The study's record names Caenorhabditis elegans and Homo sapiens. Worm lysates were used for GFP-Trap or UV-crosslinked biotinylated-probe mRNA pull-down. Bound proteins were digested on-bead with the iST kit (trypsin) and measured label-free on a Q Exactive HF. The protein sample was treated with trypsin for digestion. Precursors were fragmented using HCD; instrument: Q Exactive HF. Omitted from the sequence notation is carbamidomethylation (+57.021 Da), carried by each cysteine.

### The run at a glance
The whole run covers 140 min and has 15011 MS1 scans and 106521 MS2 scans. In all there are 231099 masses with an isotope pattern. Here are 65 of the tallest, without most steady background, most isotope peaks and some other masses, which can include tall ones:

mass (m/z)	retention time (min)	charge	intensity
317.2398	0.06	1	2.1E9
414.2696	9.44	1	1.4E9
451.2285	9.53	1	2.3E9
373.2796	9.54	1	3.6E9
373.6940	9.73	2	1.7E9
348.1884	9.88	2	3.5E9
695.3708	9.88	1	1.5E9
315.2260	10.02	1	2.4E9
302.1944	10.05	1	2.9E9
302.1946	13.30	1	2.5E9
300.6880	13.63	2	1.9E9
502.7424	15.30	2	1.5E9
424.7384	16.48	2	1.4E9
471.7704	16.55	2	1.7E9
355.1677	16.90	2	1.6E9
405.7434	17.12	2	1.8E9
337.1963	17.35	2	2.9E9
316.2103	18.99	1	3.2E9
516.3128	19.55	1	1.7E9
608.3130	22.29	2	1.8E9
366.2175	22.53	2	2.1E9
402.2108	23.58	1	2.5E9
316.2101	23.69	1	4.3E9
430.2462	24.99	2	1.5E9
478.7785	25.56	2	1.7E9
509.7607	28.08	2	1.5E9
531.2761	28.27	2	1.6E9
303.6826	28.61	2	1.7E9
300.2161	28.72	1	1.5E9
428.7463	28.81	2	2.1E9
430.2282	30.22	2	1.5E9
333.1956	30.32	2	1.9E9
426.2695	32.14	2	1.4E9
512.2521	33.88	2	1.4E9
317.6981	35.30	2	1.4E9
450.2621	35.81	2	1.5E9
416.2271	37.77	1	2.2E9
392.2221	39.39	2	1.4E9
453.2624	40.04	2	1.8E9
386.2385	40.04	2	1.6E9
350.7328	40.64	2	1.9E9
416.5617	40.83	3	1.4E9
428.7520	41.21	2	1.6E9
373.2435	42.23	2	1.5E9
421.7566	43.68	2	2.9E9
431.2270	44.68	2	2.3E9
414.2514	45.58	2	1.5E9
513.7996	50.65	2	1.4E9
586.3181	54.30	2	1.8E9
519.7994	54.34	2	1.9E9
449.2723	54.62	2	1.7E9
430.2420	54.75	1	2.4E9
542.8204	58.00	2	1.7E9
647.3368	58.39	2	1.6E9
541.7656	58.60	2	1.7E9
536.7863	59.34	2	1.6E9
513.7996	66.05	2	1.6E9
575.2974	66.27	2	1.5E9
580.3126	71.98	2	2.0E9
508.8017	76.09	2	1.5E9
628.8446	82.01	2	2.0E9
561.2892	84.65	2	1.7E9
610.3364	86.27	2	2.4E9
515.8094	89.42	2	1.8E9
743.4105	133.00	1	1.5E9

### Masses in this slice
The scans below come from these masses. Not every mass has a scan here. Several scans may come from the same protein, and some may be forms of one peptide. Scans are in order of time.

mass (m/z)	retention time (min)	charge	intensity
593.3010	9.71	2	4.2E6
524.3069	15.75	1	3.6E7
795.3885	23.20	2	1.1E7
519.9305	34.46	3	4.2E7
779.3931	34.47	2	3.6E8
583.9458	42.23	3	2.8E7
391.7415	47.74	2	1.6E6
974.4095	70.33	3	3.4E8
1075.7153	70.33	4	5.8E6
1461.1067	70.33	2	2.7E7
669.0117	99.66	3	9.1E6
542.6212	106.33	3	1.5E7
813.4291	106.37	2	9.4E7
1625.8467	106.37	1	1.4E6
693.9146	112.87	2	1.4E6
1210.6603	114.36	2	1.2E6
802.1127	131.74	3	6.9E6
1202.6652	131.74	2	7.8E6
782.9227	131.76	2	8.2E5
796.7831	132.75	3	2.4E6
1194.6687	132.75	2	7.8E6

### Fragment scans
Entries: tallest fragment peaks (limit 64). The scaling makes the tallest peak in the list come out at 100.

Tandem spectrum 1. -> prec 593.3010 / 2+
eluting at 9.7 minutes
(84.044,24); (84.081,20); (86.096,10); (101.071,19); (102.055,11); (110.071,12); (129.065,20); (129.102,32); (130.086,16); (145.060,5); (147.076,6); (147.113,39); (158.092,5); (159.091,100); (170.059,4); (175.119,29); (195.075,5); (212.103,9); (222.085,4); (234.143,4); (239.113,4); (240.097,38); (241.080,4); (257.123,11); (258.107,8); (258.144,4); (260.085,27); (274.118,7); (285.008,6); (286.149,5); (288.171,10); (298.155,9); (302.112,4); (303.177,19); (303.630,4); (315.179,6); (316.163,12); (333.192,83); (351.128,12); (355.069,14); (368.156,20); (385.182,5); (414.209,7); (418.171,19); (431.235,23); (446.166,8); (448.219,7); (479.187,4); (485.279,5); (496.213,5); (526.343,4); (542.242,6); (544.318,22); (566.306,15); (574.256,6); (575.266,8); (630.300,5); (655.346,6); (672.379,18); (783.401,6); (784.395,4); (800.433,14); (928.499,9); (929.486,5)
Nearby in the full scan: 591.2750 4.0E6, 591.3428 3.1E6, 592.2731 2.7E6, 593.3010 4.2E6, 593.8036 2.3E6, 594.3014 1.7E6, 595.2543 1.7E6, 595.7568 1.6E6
Proposed sequence: EQQQQLQQR, very high
Source protein: Mitochondrial import receptor subunit TOM22 homolog (TOMM22, Q9NS69, Homo sapiens)
Peak labels: 84.044 -> imm(E-H2O); 86.096 -> imm(L/I); 101.071 -> imm(Q); 102.055 -> a1; 158.092 -> y1-NH3; 175.119 -> y1; 240.097 -> b2-H2O; 241.080 -> b2-NH3; 258.107 -> b2; 286.149 -> y2-NH3; 303.177 -> y2; 368.156 -> b3-H2O; 385.182 -> internal-QQQ; 414.209 -> y3-NH3; 431.235 -> y3; 496.213 -> b4-H2O; 544.318 -> y4; 655.346 -> y5-NH3; 672.379 -> y5; 783.401 -> y6-NH3; 800.433 -> y6; 928.499 -> y7

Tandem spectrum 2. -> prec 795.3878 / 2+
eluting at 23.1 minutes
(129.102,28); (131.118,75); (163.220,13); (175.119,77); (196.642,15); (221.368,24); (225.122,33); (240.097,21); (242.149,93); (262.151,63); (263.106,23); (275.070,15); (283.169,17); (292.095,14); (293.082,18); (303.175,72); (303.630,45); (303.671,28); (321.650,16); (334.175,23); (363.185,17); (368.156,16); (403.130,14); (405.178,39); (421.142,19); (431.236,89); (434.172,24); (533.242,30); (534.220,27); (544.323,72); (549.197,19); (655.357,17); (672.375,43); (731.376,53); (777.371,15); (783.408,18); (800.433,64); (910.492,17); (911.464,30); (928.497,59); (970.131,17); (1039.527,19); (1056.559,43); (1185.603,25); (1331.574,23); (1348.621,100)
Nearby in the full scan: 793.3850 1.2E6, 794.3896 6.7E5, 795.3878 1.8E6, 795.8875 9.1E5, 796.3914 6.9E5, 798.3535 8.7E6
Compared with scan 1, this peptide measures about 404.17 Da heavier. The peaks in common include that scan's y1, y2, y3, y4, y5, y6 and y7.
Proposed sequence: LQM(diox)EQQQQLQQR, high
Source protein: Mitochondrial import receptor subunit TOM22 homolog (TOMM22, Q9NS69, Homo sapiens)
Peak labels: 175.119 -> y1; 225.122 -> b2-NH3; 242.149 -> b2; 275.070 -> internal-M(diox)E-H2O; 292.095 -> internal-QM(diox); 293.082 -> internal-M(diox)E; 303.175 -> y2; 405.178 -> b3; 431.236 -> y3; 534.220 -> b4; 544.323 -> y4; 549.197 -> internal-QM(diox)EQ; 655.357 -> y5-NH3; 672.375 -> y5; 783.408 -> y6-NH3; 800.433 -> y6; 911.464 -> y7-NH3; 928.497 -> y7; 1039.527 -> y8-NH3; 1056.559 -> y8; 1185.603 -> y9; 1348.621 -> y10

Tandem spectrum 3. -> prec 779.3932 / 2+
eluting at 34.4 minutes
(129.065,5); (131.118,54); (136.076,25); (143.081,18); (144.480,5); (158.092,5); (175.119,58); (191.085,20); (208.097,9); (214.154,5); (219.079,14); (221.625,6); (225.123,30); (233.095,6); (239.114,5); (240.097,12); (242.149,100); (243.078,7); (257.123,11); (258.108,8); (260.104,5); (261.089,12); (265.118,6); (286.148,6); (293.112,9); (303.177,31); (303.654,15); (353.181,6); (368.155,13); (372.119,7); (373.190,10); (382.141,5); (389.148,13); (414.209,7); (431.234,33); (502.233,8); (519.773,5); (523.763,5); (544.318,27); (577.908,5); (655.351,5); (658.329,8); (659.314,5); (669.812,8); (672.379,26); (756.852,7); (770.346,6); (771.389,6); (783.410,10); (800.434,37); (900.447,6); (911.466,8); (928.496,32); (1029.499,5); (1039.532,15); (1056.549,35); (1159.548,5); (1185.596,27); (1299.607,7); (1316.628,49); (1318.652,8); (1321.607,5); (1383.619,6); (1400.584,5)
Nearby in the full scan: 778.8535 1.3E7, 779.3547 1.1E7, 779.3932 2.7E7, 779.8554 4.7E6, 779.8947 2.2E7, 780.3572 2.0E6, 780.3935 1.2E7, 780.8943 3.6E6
Relative to scan 2, this peptide measures about 31.99 Da lighter. Recurring here: that scan's y2, y3, y4, y5, y6, y7, y8 and y9. Moved by the same mass: that scan's b3 to 373.190, b4 to 502.233, y10 to 1316.628.
Proposed sequence: LQMEQQQQLQQR, very high
Source protein: Mitochondrial import receptor subunit TOM22 homolog (TOMM22, Q9NS69, Homo sapiens)
Peak labels: 158.092 -> y1-NH3; 175.119 -> y1; 214.154 -> a2; 225.123 -> b2-NH3; 233.095 -> internal-ME-CO; 240.097 -> internal-EQ-H2O; 242.149 -> b2; 243.078 -> internal-ME-H2O; 257.123 -> internal-QQ; 258.108 -> internal-EQ; 260.104 -> internal-QM; 261.089 -> internal-ME; 286.148 -> y2-NH3; 303.177 -> y2; 373.190 -> b3; 389.148 -> internal-QME; 414.209 -> y3-NH3; 431.234 -> y3; 502.233 -> b4; 544.318 -> y4; 655.351 -> y5-NH3; 672.379 -> y5; 783.410 -> y6-NH3; 800.434 -> y6; 911.466 -> y7-NH3; 928.496 -> y7; 1039.532 -> y8-NH3; 1056.549 -> y8; 1185.596 -> y9; 1299.607 -> y10-NH3; 1316.628 -> y10

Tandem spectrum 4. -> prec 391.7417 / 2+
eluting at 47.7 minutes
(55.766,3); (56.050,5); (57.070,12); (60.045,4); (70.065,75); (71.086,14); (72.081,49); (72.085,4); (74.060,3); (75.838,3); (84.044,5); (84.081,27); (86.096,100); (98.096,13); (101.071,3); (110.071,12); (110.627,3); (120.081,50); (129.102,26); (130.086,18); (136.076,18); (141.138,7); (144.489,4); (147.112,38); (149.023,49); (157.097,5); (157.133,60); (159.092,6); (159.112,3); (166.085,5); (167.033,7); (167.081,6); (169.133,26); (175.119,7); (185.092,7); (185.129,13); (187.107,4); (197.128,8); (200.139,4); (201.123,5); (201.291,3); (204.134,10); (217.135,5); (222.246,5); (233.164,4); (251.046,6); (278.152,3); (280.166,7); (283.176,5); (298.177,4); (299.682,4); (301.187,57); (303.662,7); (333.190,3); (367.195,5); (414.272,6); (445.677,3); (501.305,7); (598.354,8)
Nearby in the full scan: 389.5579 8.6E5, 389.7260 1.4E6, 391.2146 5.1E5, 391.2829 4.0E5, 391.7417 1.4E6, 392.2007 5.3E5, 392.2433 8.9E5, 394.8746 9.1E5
Proposed sequence: ALPSLPGK, very high
Source protein: Mitochondrial import receptor subunit TOM22 homolog (TOMM22, Q9NS69, Homo sapiens)
Peak labels: 60.045 -> imm(S); 70.065 -> imm(P); 84.081 -> imm(K-NH3); 86.096 -> imm(L/I); 129.102 -> y1-H2O; 130.086 -> y1-NH3; 147.112 -> y1; 157.097 -> internal-PS-CO; 157.133 -> a2; 167.081 -> internal-PS-H2O; 185.092 -> internal-PS; 185.129 -> b2; 187.107 -> y2-NH3; 201.123 -> internal-SL; 204.134 -> y2; 280.166 -> internal-LPS-H2O; 283.176 -> y3-H2O; 298.177 -> internal-LPS; 299.682 -> y6++; 301.187 -> y3; 414.272 -> y4; 501.305 -> y5; 598.354 -> y6

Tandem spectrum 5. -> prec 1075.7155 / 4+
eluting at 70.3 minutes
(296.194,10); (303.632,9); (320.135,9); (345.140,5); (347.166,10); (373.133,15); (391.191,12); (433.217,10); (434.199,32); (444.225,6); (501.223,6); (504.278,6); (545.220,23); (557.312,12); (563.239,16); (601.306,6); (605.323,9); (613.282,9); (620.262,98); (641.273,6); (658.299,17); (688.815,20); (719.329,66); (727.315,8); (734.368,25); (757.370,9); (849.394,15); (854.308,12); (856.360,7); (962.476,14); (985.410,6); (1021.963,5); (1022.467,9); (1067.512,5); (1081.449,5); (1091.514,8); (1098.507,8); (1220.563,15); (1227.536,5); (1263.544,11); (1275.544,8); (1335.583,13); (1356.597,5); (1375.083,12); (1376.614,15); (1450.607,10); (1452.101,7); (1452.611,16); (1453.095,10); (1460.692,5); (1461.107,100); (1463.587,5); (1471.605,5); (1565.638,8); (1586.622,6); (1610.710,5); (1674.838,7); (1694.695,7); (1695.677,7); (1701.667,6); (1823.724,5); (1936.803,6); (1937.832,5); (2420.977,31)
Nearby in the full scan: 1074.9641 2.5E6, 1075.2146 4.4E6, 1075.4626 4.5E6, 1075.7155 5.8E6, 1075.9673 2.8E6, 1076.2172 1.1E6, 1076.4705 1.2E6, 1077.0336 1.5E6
Proposed sequence: GDAEKPEEELEEDDDEELDETLSERLWGLTEM(ox)FPER selected as M+3, moderate
Source protein: Mitochondrial import receptor subunit TOM22 homolog (TOMM22, Q9NS69, Homo sapiens), if the peptide is right
Peak labels: 345.140 -> a4; 373.133 -> b4; 501.223 -> b5; 727.315 -> b7; 856.360 -> b8; 985.410 -> b9; 1081.449 -> b10-NH3; 1098.507 -> b10; 1227.536 -> b11; 1356.597 -> b12; 1452.101 -> b25++; 1452.611 -> b25++ iso1; 1471.605 -> b13; 1586.622 -> b14; 1701.667 -> b15

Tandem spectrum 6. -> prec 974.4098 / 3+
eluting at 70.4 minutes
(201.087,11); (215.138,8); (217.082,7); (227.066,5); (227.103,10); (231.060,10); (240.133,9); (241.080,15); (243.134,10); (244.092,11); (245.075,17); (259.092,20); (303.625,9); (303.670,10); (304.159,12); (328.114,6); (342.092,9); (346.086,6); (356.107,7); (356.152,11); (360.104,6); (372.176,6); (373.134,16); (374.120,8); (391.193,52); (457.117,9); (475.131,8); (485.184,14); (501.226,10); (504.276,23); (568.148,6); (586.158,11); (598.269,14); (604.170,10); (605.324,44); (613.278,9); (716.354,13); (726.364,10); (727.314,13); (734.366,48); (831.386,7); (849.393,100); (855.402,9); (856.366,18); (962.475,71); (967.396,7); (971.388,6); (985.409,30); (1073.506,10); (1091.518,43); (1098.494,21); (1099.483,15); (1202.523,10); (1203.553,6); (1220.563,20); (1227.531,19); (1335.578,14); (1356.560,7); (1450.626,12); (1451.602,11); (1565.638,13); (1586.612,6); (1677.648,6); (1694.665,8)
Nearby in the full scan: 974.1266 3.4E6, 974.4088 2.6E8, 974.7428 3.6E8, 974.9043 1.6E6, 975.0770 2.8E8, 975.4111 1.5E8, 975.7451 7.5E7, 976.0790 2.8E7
Proposed sequence: GDAEKPEEELEEDDDEELDETLSER, very high
Source protein: Mitochondrial import receptor subunit TOM22 homolog (TOMM22, Q9NS69, Homo sapiens)
Peak labels: 201.087 -> internal-AE; 215.138 -> internal-TL; 217.082 -> internal-SE; 227.066 -> internal-ED-H2O; 227.103 -> internal-PE; 231.060 -> internal-DD; 241.080 -> internal-EE-H2O; 243.134 -> internal-EL; 244.092 -> b3; 245.075 -> internal-ED; 259.092 -> internal-EE; 304.159 -> y2; 342.092 -> internal-EDD-H2O; 346.086 -> internal-DDD; 356.107 -> internal-EED-H2O; 360.104 -> internal-EDD; 372.176 -> internal-EEL; 373.134 -> b4; 374.120 -> internal-EED; 391.193 -> y3; 475.131 -> internal-EDDD; 485.184 -> internal-PEEE; 501.226 -> b5; 504.276 -> y4; 598.269 -> internal-PEEEL; 605.324 -> y5; 716.354 -> y6-H2O; 727.314 -> internal-PEEELE; 734.366 -> y6; 831.386 -> y7-H2O; 849.393 -> y7; 856.366 -> b8; 962.475 -> y8; 967.396 -> b9-H2O; 985.409 -> b9; 1073.506 -> y9-H2O; 1091.518 -> y9; 1098.494 -> b10; 1220.563 -> y10; 1227.531 -> b11; 1335.578 -> y11; 1450.626 -> y12; 1565.638 -> y13; 1677.648 -> y14-NH3; 1694.665 -> y14

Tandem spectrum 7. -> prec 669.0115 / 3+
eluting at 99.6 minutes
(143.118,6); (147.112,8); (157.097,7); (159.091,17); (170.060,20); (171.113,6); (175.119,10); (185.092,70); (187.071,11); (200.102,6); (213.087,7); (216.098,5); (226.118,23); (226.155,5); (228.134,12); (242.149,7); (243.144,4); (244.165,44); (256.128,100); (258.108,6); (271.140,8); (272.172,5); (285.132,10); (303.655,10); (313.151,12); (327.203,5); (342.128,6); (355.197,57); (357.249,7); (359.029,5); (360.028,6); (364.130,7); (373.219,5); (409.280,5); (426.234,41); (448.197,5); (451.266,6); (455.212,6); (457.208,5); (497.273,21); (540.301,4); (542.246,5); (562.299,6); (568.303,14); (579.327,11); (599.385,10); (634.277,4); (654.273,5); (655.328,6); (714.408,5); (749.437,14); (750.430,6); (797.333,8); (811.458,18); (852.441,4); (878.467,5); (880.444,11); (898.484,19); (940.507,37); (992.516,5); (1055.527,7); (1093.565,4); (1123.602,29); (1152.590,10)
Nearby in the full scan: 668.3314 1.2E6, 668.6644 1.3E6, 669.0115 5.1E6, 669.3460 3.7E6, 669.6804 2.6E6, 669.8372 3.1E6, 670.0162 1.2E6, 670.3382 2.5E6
Proposed sequence: (ac)-AAAVAAAGAGEPQSPDELLPK, very high
Source protein: Mitochondrial import receptor subunit TOM22 homolog (TOMM22, Q9NS69, Homo sapiens)
Peak labels: 143.118 -> internal-AV-CO; 147.112 -> y1; 157.097 -> a2; 171.113 -> internal-AV; 185.092 -> b2; 187.071 -> internal-GE; 200.102 -> internal-AAG; 213.087 -> internal-PD; 216.098 -> internal-QS; 226.118 -> internal-PQ; 226.155 -> y2-H2O; 228.134 -> a3; 242.149 -> internal-AAV; 244.165 -> y2; 256.128 -> b3; 258.108 -> internal-AGE; 271.140 -> internal-AAAG; 313.151 -> internal-PQS; 327.203 -> a4; 342.128 -> internal-PDE; 355.197 -> b4; 357.249 -> y3; 426.234 -> b5; 455.212 -> internal-PDEL; 497.273 -> b6; 562.299 -> y10++; 568.303 -> b7; 599.385 -> y5; 654.273 -> internal-PQSPDE; 655.328 -> y12++; 714.408 -> y6; 811.458 -> y7; 898.484 -> y8; 1123.602 -> y10
Likely also present: HFYWYLTNEGIQYLR (3+), giving 175.119 -> y1; 285.132 -> b2; 448.197 -> b3; 451.266 -> y3; 579.327 -> y4; 634.277 -> b4; 878.467 -> y7; 992.516 -> y8; 1093.565 -> y9

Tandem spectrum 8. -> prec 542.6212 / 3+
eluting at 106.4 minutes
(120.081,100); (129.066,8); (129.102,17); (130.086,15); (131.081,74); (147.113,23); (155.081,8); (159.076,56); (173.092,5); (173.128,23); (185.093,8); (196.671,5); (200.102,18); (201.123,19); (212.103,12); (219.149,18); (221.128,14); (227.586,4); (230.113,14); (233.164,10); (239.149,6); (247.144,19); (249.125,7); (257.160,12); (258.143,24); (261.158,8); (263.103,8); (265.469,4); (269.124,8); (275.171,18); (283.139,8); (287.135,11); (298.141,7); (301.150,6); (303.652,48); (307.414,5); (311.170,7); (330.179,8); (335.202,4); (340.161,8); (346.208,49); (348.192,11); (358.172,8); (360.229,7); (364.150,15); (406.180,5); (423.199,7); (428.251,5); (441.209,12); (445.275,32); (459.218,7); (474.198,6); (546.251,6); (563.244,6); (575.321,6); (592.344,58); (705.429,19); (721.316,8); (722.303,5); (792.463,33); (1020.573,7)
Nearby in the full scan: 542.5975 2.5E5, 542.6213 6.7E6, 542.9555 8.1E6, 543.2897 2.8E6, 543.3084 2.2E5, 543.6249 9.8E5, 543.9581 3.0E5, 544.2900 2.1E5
Proposed sequence: SAAGATFDLSLFVAQK, very high
Source protein: Mitochondrial import receptor subunit TOM22 homolog (TOMM22, Q9NS69, Homo sapiens)
Peak labels: 120.081 -> imm(F); 129.066 -> internal-AG; 129.102 -> y1-H2O; 130.086 -> y1-NH3; 131.081 -> a2; 147.113 -> y1; 155.081 -> internal-AT-H2O; 159.076 -> b2; 173.092 -> internal-AT; 173.128 -> internal-LS-CO; 200.102 -> internal-AQ; 201.123 -> internal-LS; 212.103 -> b3-H2O; 219.149 -> internal-FV-CO; 221.128 -> internal-TF-CO; 230.113 -> b3; 233.164 -> internal-LF-CO; 247.144 -> internal-FV; 249.125 -> internal-TF; 257.160 -> y2-H2O; 258.143 -> y2-NH3; 261.158 -> internal-LF; 263.103 -> internal-FD; 269.124 -> b4-H2O; 275.171 -> y2; 287.135 -> b4; 301.150 -> internal-AGAT; 330.179 -> a5; 340.161 -> b5-H2O; 346.208 -> y3; 348.192 -> internal-SLF; 358.172 -> b5; 360.229 -> internal-LFV; 364.150 -> internal-TFD; 428.251 -> y4-NH3; 441.209 -> b6-H2O; 445.275 -> y4; 459.218 -> b6; 575.321 -> y5-NH3; 592.344 -> y5; 705.429 -> y6; 721.316 -> b8; 792.463 -> y7; 1020.573 -> y9

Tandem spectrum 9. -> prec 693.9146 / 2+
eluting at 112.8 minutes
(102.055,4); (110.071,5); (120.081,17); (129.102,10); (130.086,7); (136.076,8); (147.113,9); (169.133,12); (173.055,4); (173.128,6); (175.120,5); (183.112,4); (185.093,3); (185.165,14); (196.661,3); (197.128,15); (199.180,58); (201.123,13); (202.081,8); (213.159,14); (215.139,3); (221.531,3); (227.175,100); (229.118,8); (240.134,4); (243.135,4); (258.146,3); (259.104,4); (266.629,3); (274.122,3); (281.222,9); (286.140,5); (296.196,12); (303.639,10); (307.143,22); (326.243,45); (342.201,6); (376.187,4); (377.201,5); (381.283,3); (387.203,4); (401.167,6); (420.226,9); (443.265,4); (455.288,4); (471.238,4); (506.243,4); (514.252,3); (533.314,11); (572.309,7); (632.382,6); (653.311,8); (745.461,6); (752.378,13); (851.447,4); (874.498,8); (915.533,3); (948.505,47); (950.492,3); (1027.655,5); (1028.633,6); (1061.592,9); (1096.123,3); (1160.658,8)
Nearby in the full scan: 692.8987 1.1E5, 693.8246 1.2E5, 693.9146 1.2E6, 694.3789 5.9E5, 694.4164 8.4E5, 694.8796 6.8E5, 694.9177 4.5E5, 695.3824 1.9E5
Proposed sequence: ILVLPVVFETEK, very high
Source protein: Mitochondrial import receptor subunit TOM22 homolog (TOMM22, Q9NS69, Homo sapiens)
Peak labels: 102.055 -> imm(E); 120.081 -> imm(F); 129.102 -> y1-H2O; 130.086 -> y1-NH3; 147.113 -> y1; 169.133 -> internal-PV-CO; 185.165 -> internal-LV-CO; 197.128 -> internal-PV; 199.180 -> a2; 213.159 -> internal-LV; 227.175 -> b2; 258.146 -> y2-H2O; 296.196 -> internal-PVV; 326.243 -> b3; 376.187 -> internal-VFE; 377.201 -> y3; 443.265 -> internal-PVVF; 506.243 -> y4; 572.309 -> y10-NH3++; 653.311 -> y5; 752.378 -> y6; 851.447 -> y7; 948.505 -> y8; 1061.592 -> y9; 1160.658 -> y10

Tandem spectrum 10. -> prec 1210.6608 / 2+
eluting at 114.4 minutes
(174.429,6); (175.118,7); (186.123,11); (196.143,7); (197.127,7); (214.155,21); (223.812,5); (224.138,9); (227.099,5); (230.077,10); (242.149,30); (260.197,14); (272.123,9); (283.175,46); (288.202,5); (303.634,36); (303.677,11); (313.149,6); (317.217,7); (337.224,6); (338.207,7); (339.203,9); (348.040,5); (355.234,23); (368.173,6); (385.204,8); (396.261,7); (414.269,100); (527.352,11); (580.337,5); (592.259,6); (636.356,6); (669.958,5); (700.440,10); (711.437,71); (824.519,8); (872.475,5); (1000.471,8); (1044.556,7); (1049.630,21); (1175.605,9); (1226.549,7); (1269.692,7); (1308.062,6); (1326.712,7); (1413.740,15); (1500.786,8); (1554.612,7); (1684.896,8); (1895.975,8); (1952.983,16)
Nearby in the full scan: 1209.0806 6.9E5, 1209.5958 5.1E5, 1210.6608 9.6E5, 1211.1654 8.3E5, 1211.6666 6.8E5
Proposed sequence: QILLGPNTGLSGGM(diox)PGALPSLPGKI, high
Source protein: Mitochondrial import receptor subunit TOM22 homolog (TOMM22, Q9NS69, Homo sapiens)
Peak labels: 186.123 -> internal-GK; 214.155 -> a2; 224.138 -> b2-H2O; 242.149 -> b2; 260.197 -> y2; 283.175 -> internal-PGK; 313.149 -> internal-PNT; 317.217 -> y3; 337.224 -> b3-H2O; 338.207 -> b3-NH3; 339.203 -> internal-PGAL; 355.234 -> b3; 396.261 -> y4-H2O; 414.269 -> y4; 527.352 -> y5; 711.437 -> y7; 824.519 -> y8; 1049.630 -> y11; 1269.692 -> y13; 1326.712 -> y14; 1413.740 -> y15; 1684.896 -> y18; 1895.975 -> y20; 1952.983 -> y21

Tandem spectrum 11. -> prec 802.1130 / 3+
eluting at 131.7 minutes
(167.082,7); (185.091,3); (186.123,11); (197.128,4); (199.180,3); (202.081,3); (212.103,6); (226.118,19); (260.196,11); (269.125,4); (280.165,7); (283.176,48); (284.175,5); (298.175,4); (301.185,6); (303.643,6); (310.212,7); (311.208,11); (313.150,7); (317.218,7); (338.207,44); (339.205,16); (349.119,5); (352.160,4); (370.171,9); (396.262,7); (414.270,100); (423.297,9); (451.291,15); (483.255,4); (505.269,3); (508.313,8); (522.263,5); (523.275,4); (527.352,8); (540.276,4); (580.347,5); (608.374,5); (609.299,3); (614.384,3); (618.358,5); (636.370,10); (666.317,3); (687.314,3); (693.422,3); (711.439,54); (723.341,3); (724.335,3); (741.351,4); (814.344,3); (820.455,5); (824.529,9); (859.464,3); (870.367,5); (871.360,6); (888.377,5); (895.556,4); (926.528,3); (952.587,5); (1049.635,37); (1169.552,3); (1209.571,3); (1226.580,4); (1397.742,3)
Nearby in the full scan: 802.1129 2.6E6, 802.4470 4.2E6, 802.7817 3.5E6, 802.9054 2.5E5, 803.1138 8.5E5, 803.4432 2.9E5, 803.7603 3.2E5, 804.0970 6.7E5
Against scan 10, this peptide measures about 15.99 Da lighter. Shared peaks include that scan's y2, y3, y4, y5, y7, y8 and y11. Shifted by that mass: that scan's y15 to 1397.742.
Proposed sequence: QILLGPNTGLSGGM(ox)PGALPSLPGKI, high
Source protein: Mitochondrial import receptor subunit TOM22 homolog (TOMM22, Q9NS69, Homo sapiens)
Peak labels: 167.082 -> internal-PS-H2O; 185.091 -> internal-PS; 186.123 -> internal-GK; 202.081 -> internal-SGG; 212.103 -> internal-PN; 226.118 -> internal-PGA; 260.196 -> y2; 269.125 -> internal-GPN; 280.165 -> internal-LPS-H2O; 283.176 -> internal-PGK; 298.175 -> internal-LPS; 313.150 -> internal-PNT; 317.218 -> y3; 338.207 -> b3-NH3; 349.119 -> internal-SGGM(ox); 370.171 -> internal-GPNT; 396.262 -> y4-H2O; 414.270 -> y4; 451.291 -> b4-NH3; 483.255 -> internal-PNTGL; 508.313 -> b5-NH3; 527.352 -> y5; 580.347 -> internal-PSLPGK; 614.384 -> y6; 693.422 -> y7-H2O; 711.439 -> y7; 820.455 -> b8-NH3; 824.529 -> y8; 895.556 -> y9; 952.587 -> y10; 1049.635 -> y11; 1397.742 -> y15

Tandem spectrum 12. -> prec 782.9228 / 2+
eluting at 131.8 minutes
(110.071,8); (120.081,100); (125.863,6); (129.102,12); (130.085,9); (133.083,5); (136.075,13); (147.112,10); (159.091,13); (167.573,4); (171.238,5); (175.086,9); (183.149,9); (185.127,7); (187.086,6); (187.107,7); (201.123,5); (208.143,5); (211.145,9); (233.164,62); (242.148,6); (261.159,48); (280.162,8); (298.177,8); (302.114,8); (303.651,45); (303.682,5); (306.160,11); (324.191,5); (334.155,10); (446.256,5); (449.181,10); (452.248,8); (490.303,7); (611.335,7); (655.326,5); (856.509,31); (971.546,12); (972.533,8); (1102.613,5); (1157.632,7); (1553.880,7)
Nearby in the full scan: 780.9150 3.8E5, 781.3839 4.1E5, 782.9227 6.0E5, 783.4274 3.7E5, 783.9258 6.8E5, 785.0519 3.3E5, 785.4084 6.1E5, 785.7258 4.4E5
Proposed sequence: FLFWDPSLLEAVK, very high
Source protein: Phospholipid-transporting ATPase ID (ATP8B2, P98198, Homo sapiens)
Peak labels: 120.081 -> imm(F); 129.102 -> y1-H2O; 130.085 -> y1-NH3; 147.112 -> y1; 159.091 -> imm(W); 201.123 -> internal-SL; 233.164 -> a2; 261.159 -> b2; 280.162 -> internal-PSL-H2O; 298.177 -> internal-PSL; 302.114 -> internal-WD; 306.160 -> internal-FW-CO; 334.155 -> internal-FW; 446.256 -> y4; 449.181 -> internal-FWD; 611.335 -> internal-PSLLEA; 856.509 -> y8; 971.546 -> y9; 1157.632 -> y10

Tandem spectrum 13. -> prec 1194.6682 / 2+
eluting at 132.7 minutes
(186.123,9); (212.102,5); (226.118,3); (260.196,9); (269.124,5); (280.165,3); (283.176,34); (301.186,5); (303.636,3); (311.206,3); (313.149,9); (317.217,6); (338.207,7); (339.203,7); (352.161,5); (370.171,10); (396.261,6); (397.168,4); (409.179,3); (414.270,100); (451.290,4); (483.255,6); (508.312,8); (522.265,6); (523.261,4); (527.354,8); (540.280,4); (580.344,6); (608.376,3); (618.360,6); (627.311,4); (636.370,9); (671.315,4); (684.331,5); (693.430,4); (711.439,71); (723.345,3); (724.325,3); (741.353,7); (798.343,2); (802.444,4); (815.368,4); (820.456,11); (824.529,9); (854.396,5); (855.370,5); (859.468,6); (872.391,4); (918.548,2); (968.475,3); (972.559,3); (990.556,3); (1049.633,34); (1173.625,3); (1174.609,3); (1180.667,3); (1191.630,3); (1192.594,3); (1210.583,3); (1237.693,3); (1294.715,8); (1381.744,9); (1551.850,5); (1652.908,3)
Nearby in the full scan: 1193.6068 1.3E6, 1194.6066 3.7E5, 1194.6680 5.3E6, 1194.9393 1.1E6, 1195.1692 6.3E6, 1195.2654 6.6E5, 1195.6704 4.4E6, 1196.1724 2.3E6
Against scan 11, this peptide measures about 16.00 Da lighter. Shared peaks include that scan's y2, y3, y4, y5, y7, y8 and y11. Shifted by that mass: scan 11's y15 to 1381.744.
Proposed sequence: QILLGPNTGLSGGMPGALPSLPGKI, very high
Source protein: Mitochondrial import receptor subunit TOM22 homolog (TOMM22, Q9NS69, Homo sapiens)
Peak labels: 186.123 -> internal-GK; 212.102 -> internal-PN; 226.118 -> internal-PGA; 260.196 -> y2; 269.124 -> internal-GPN; 283.176 -> internal-PGK; 313.149 -> internal-PNT; 317.217 -> y3; 338.207 -> b3-NH3; 339.203 -> internal-PGAL; 370.171 -> internal-GPNT; 396.261 -> y4-H2O; 414.270 -> y4; 451.290 -> b4-NH3; 483.255 -> internal-PNTGL; 508.312 -> b5-NH3; 527.354 -> y5; 580.344 -> internal-PSLPGK; 693.430 -> y7-H2O; 711.439 -> y7; 820.456 -> b8-NH3; 824.529 -> y8; 990.556 -> b10-NH3; 1049.633 -> y11; 1180.667 -> y12; 1191.630 -> b13-NH3; 1237.693 -> y13; 1294.715 -> y14; 1381.744 -> y15; 1551.850 -> y17; 1652.908 -> y18

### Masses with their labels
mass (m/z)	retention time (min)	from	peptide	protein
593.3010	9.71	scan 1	EQQQQLQQR	TOMM22
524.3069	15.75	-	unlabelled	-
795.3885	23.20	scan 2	LQM(diox)EQQQQLQQR	TOMM22
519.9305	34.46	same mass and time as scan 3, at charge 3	LQMEQQQQLQQR	TOMM22
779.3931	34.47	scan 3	LQMEQQQQLQQR	TOMM22
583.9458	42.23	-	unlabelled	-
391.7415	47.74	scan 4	ALPSLPGK	TOMM22
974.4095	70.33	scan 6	GDAEKPEEELEEDDDEELDETLSER	TOMM22
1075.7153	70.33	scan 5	GDAEKPEEELEEDDDEELDETLSERLWGLTEM(ox)FPER selected as M+3 (uncertain)	TOMM22, if the peptide is right
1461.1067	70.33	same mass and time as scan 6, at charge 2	GDAEKPEEELEEDDDEELDETLSER	TOMM22
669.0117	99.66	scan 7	(ac)-AAAVAAAGAGEPQSPDELLPK	TOMM22
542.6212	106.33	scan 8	SAAGATFDLSLFVAQK	TOMM22
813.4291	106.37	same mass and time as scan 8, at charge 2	SAAGATFDLSLFVAQK	TOMM22
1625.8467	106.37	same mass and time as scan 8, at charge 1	SAAGATFDLSLFVAQK	TOMM22
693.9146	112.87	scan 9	ILVLPVVFETEK	TOMM22
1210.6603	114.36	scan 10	QILLGPNTGLSGGM(diox)PGALPSLPGKI	TOMM22
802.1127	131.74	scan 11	QILLGPNTGLSGGM(ox)PGALPSLPGKI	TOMM22
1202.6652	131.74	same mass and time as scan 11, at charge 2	QILLGPNTGLSGGM(ox)PGALPSLPGKI	TOMM22
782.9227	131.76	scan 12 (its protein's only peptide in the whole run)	FLFWDPSLLEAVK	ATP8B2 (rests on one peptide)
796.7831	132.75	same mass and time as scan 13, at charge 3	QILLGPNTGLSGGMPGALPSLPGKI	TOMM22
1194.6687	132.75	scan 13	QILLGPNTGLSGGMPGALPSLPGKI	TOMM22

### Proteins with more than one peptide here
- Scans 1, 2, 3, 4, 6, 7, 8, 9, 10, 11 and 13: 8 peptides of Mitochondrial import receptor subunit TOM22 homolog (TOMM22, Q9NS69, Homo sapiens). These scans cover residues 2-47, 61-76 and 94-142 of its 142 residues. Scan 5 may belong here too.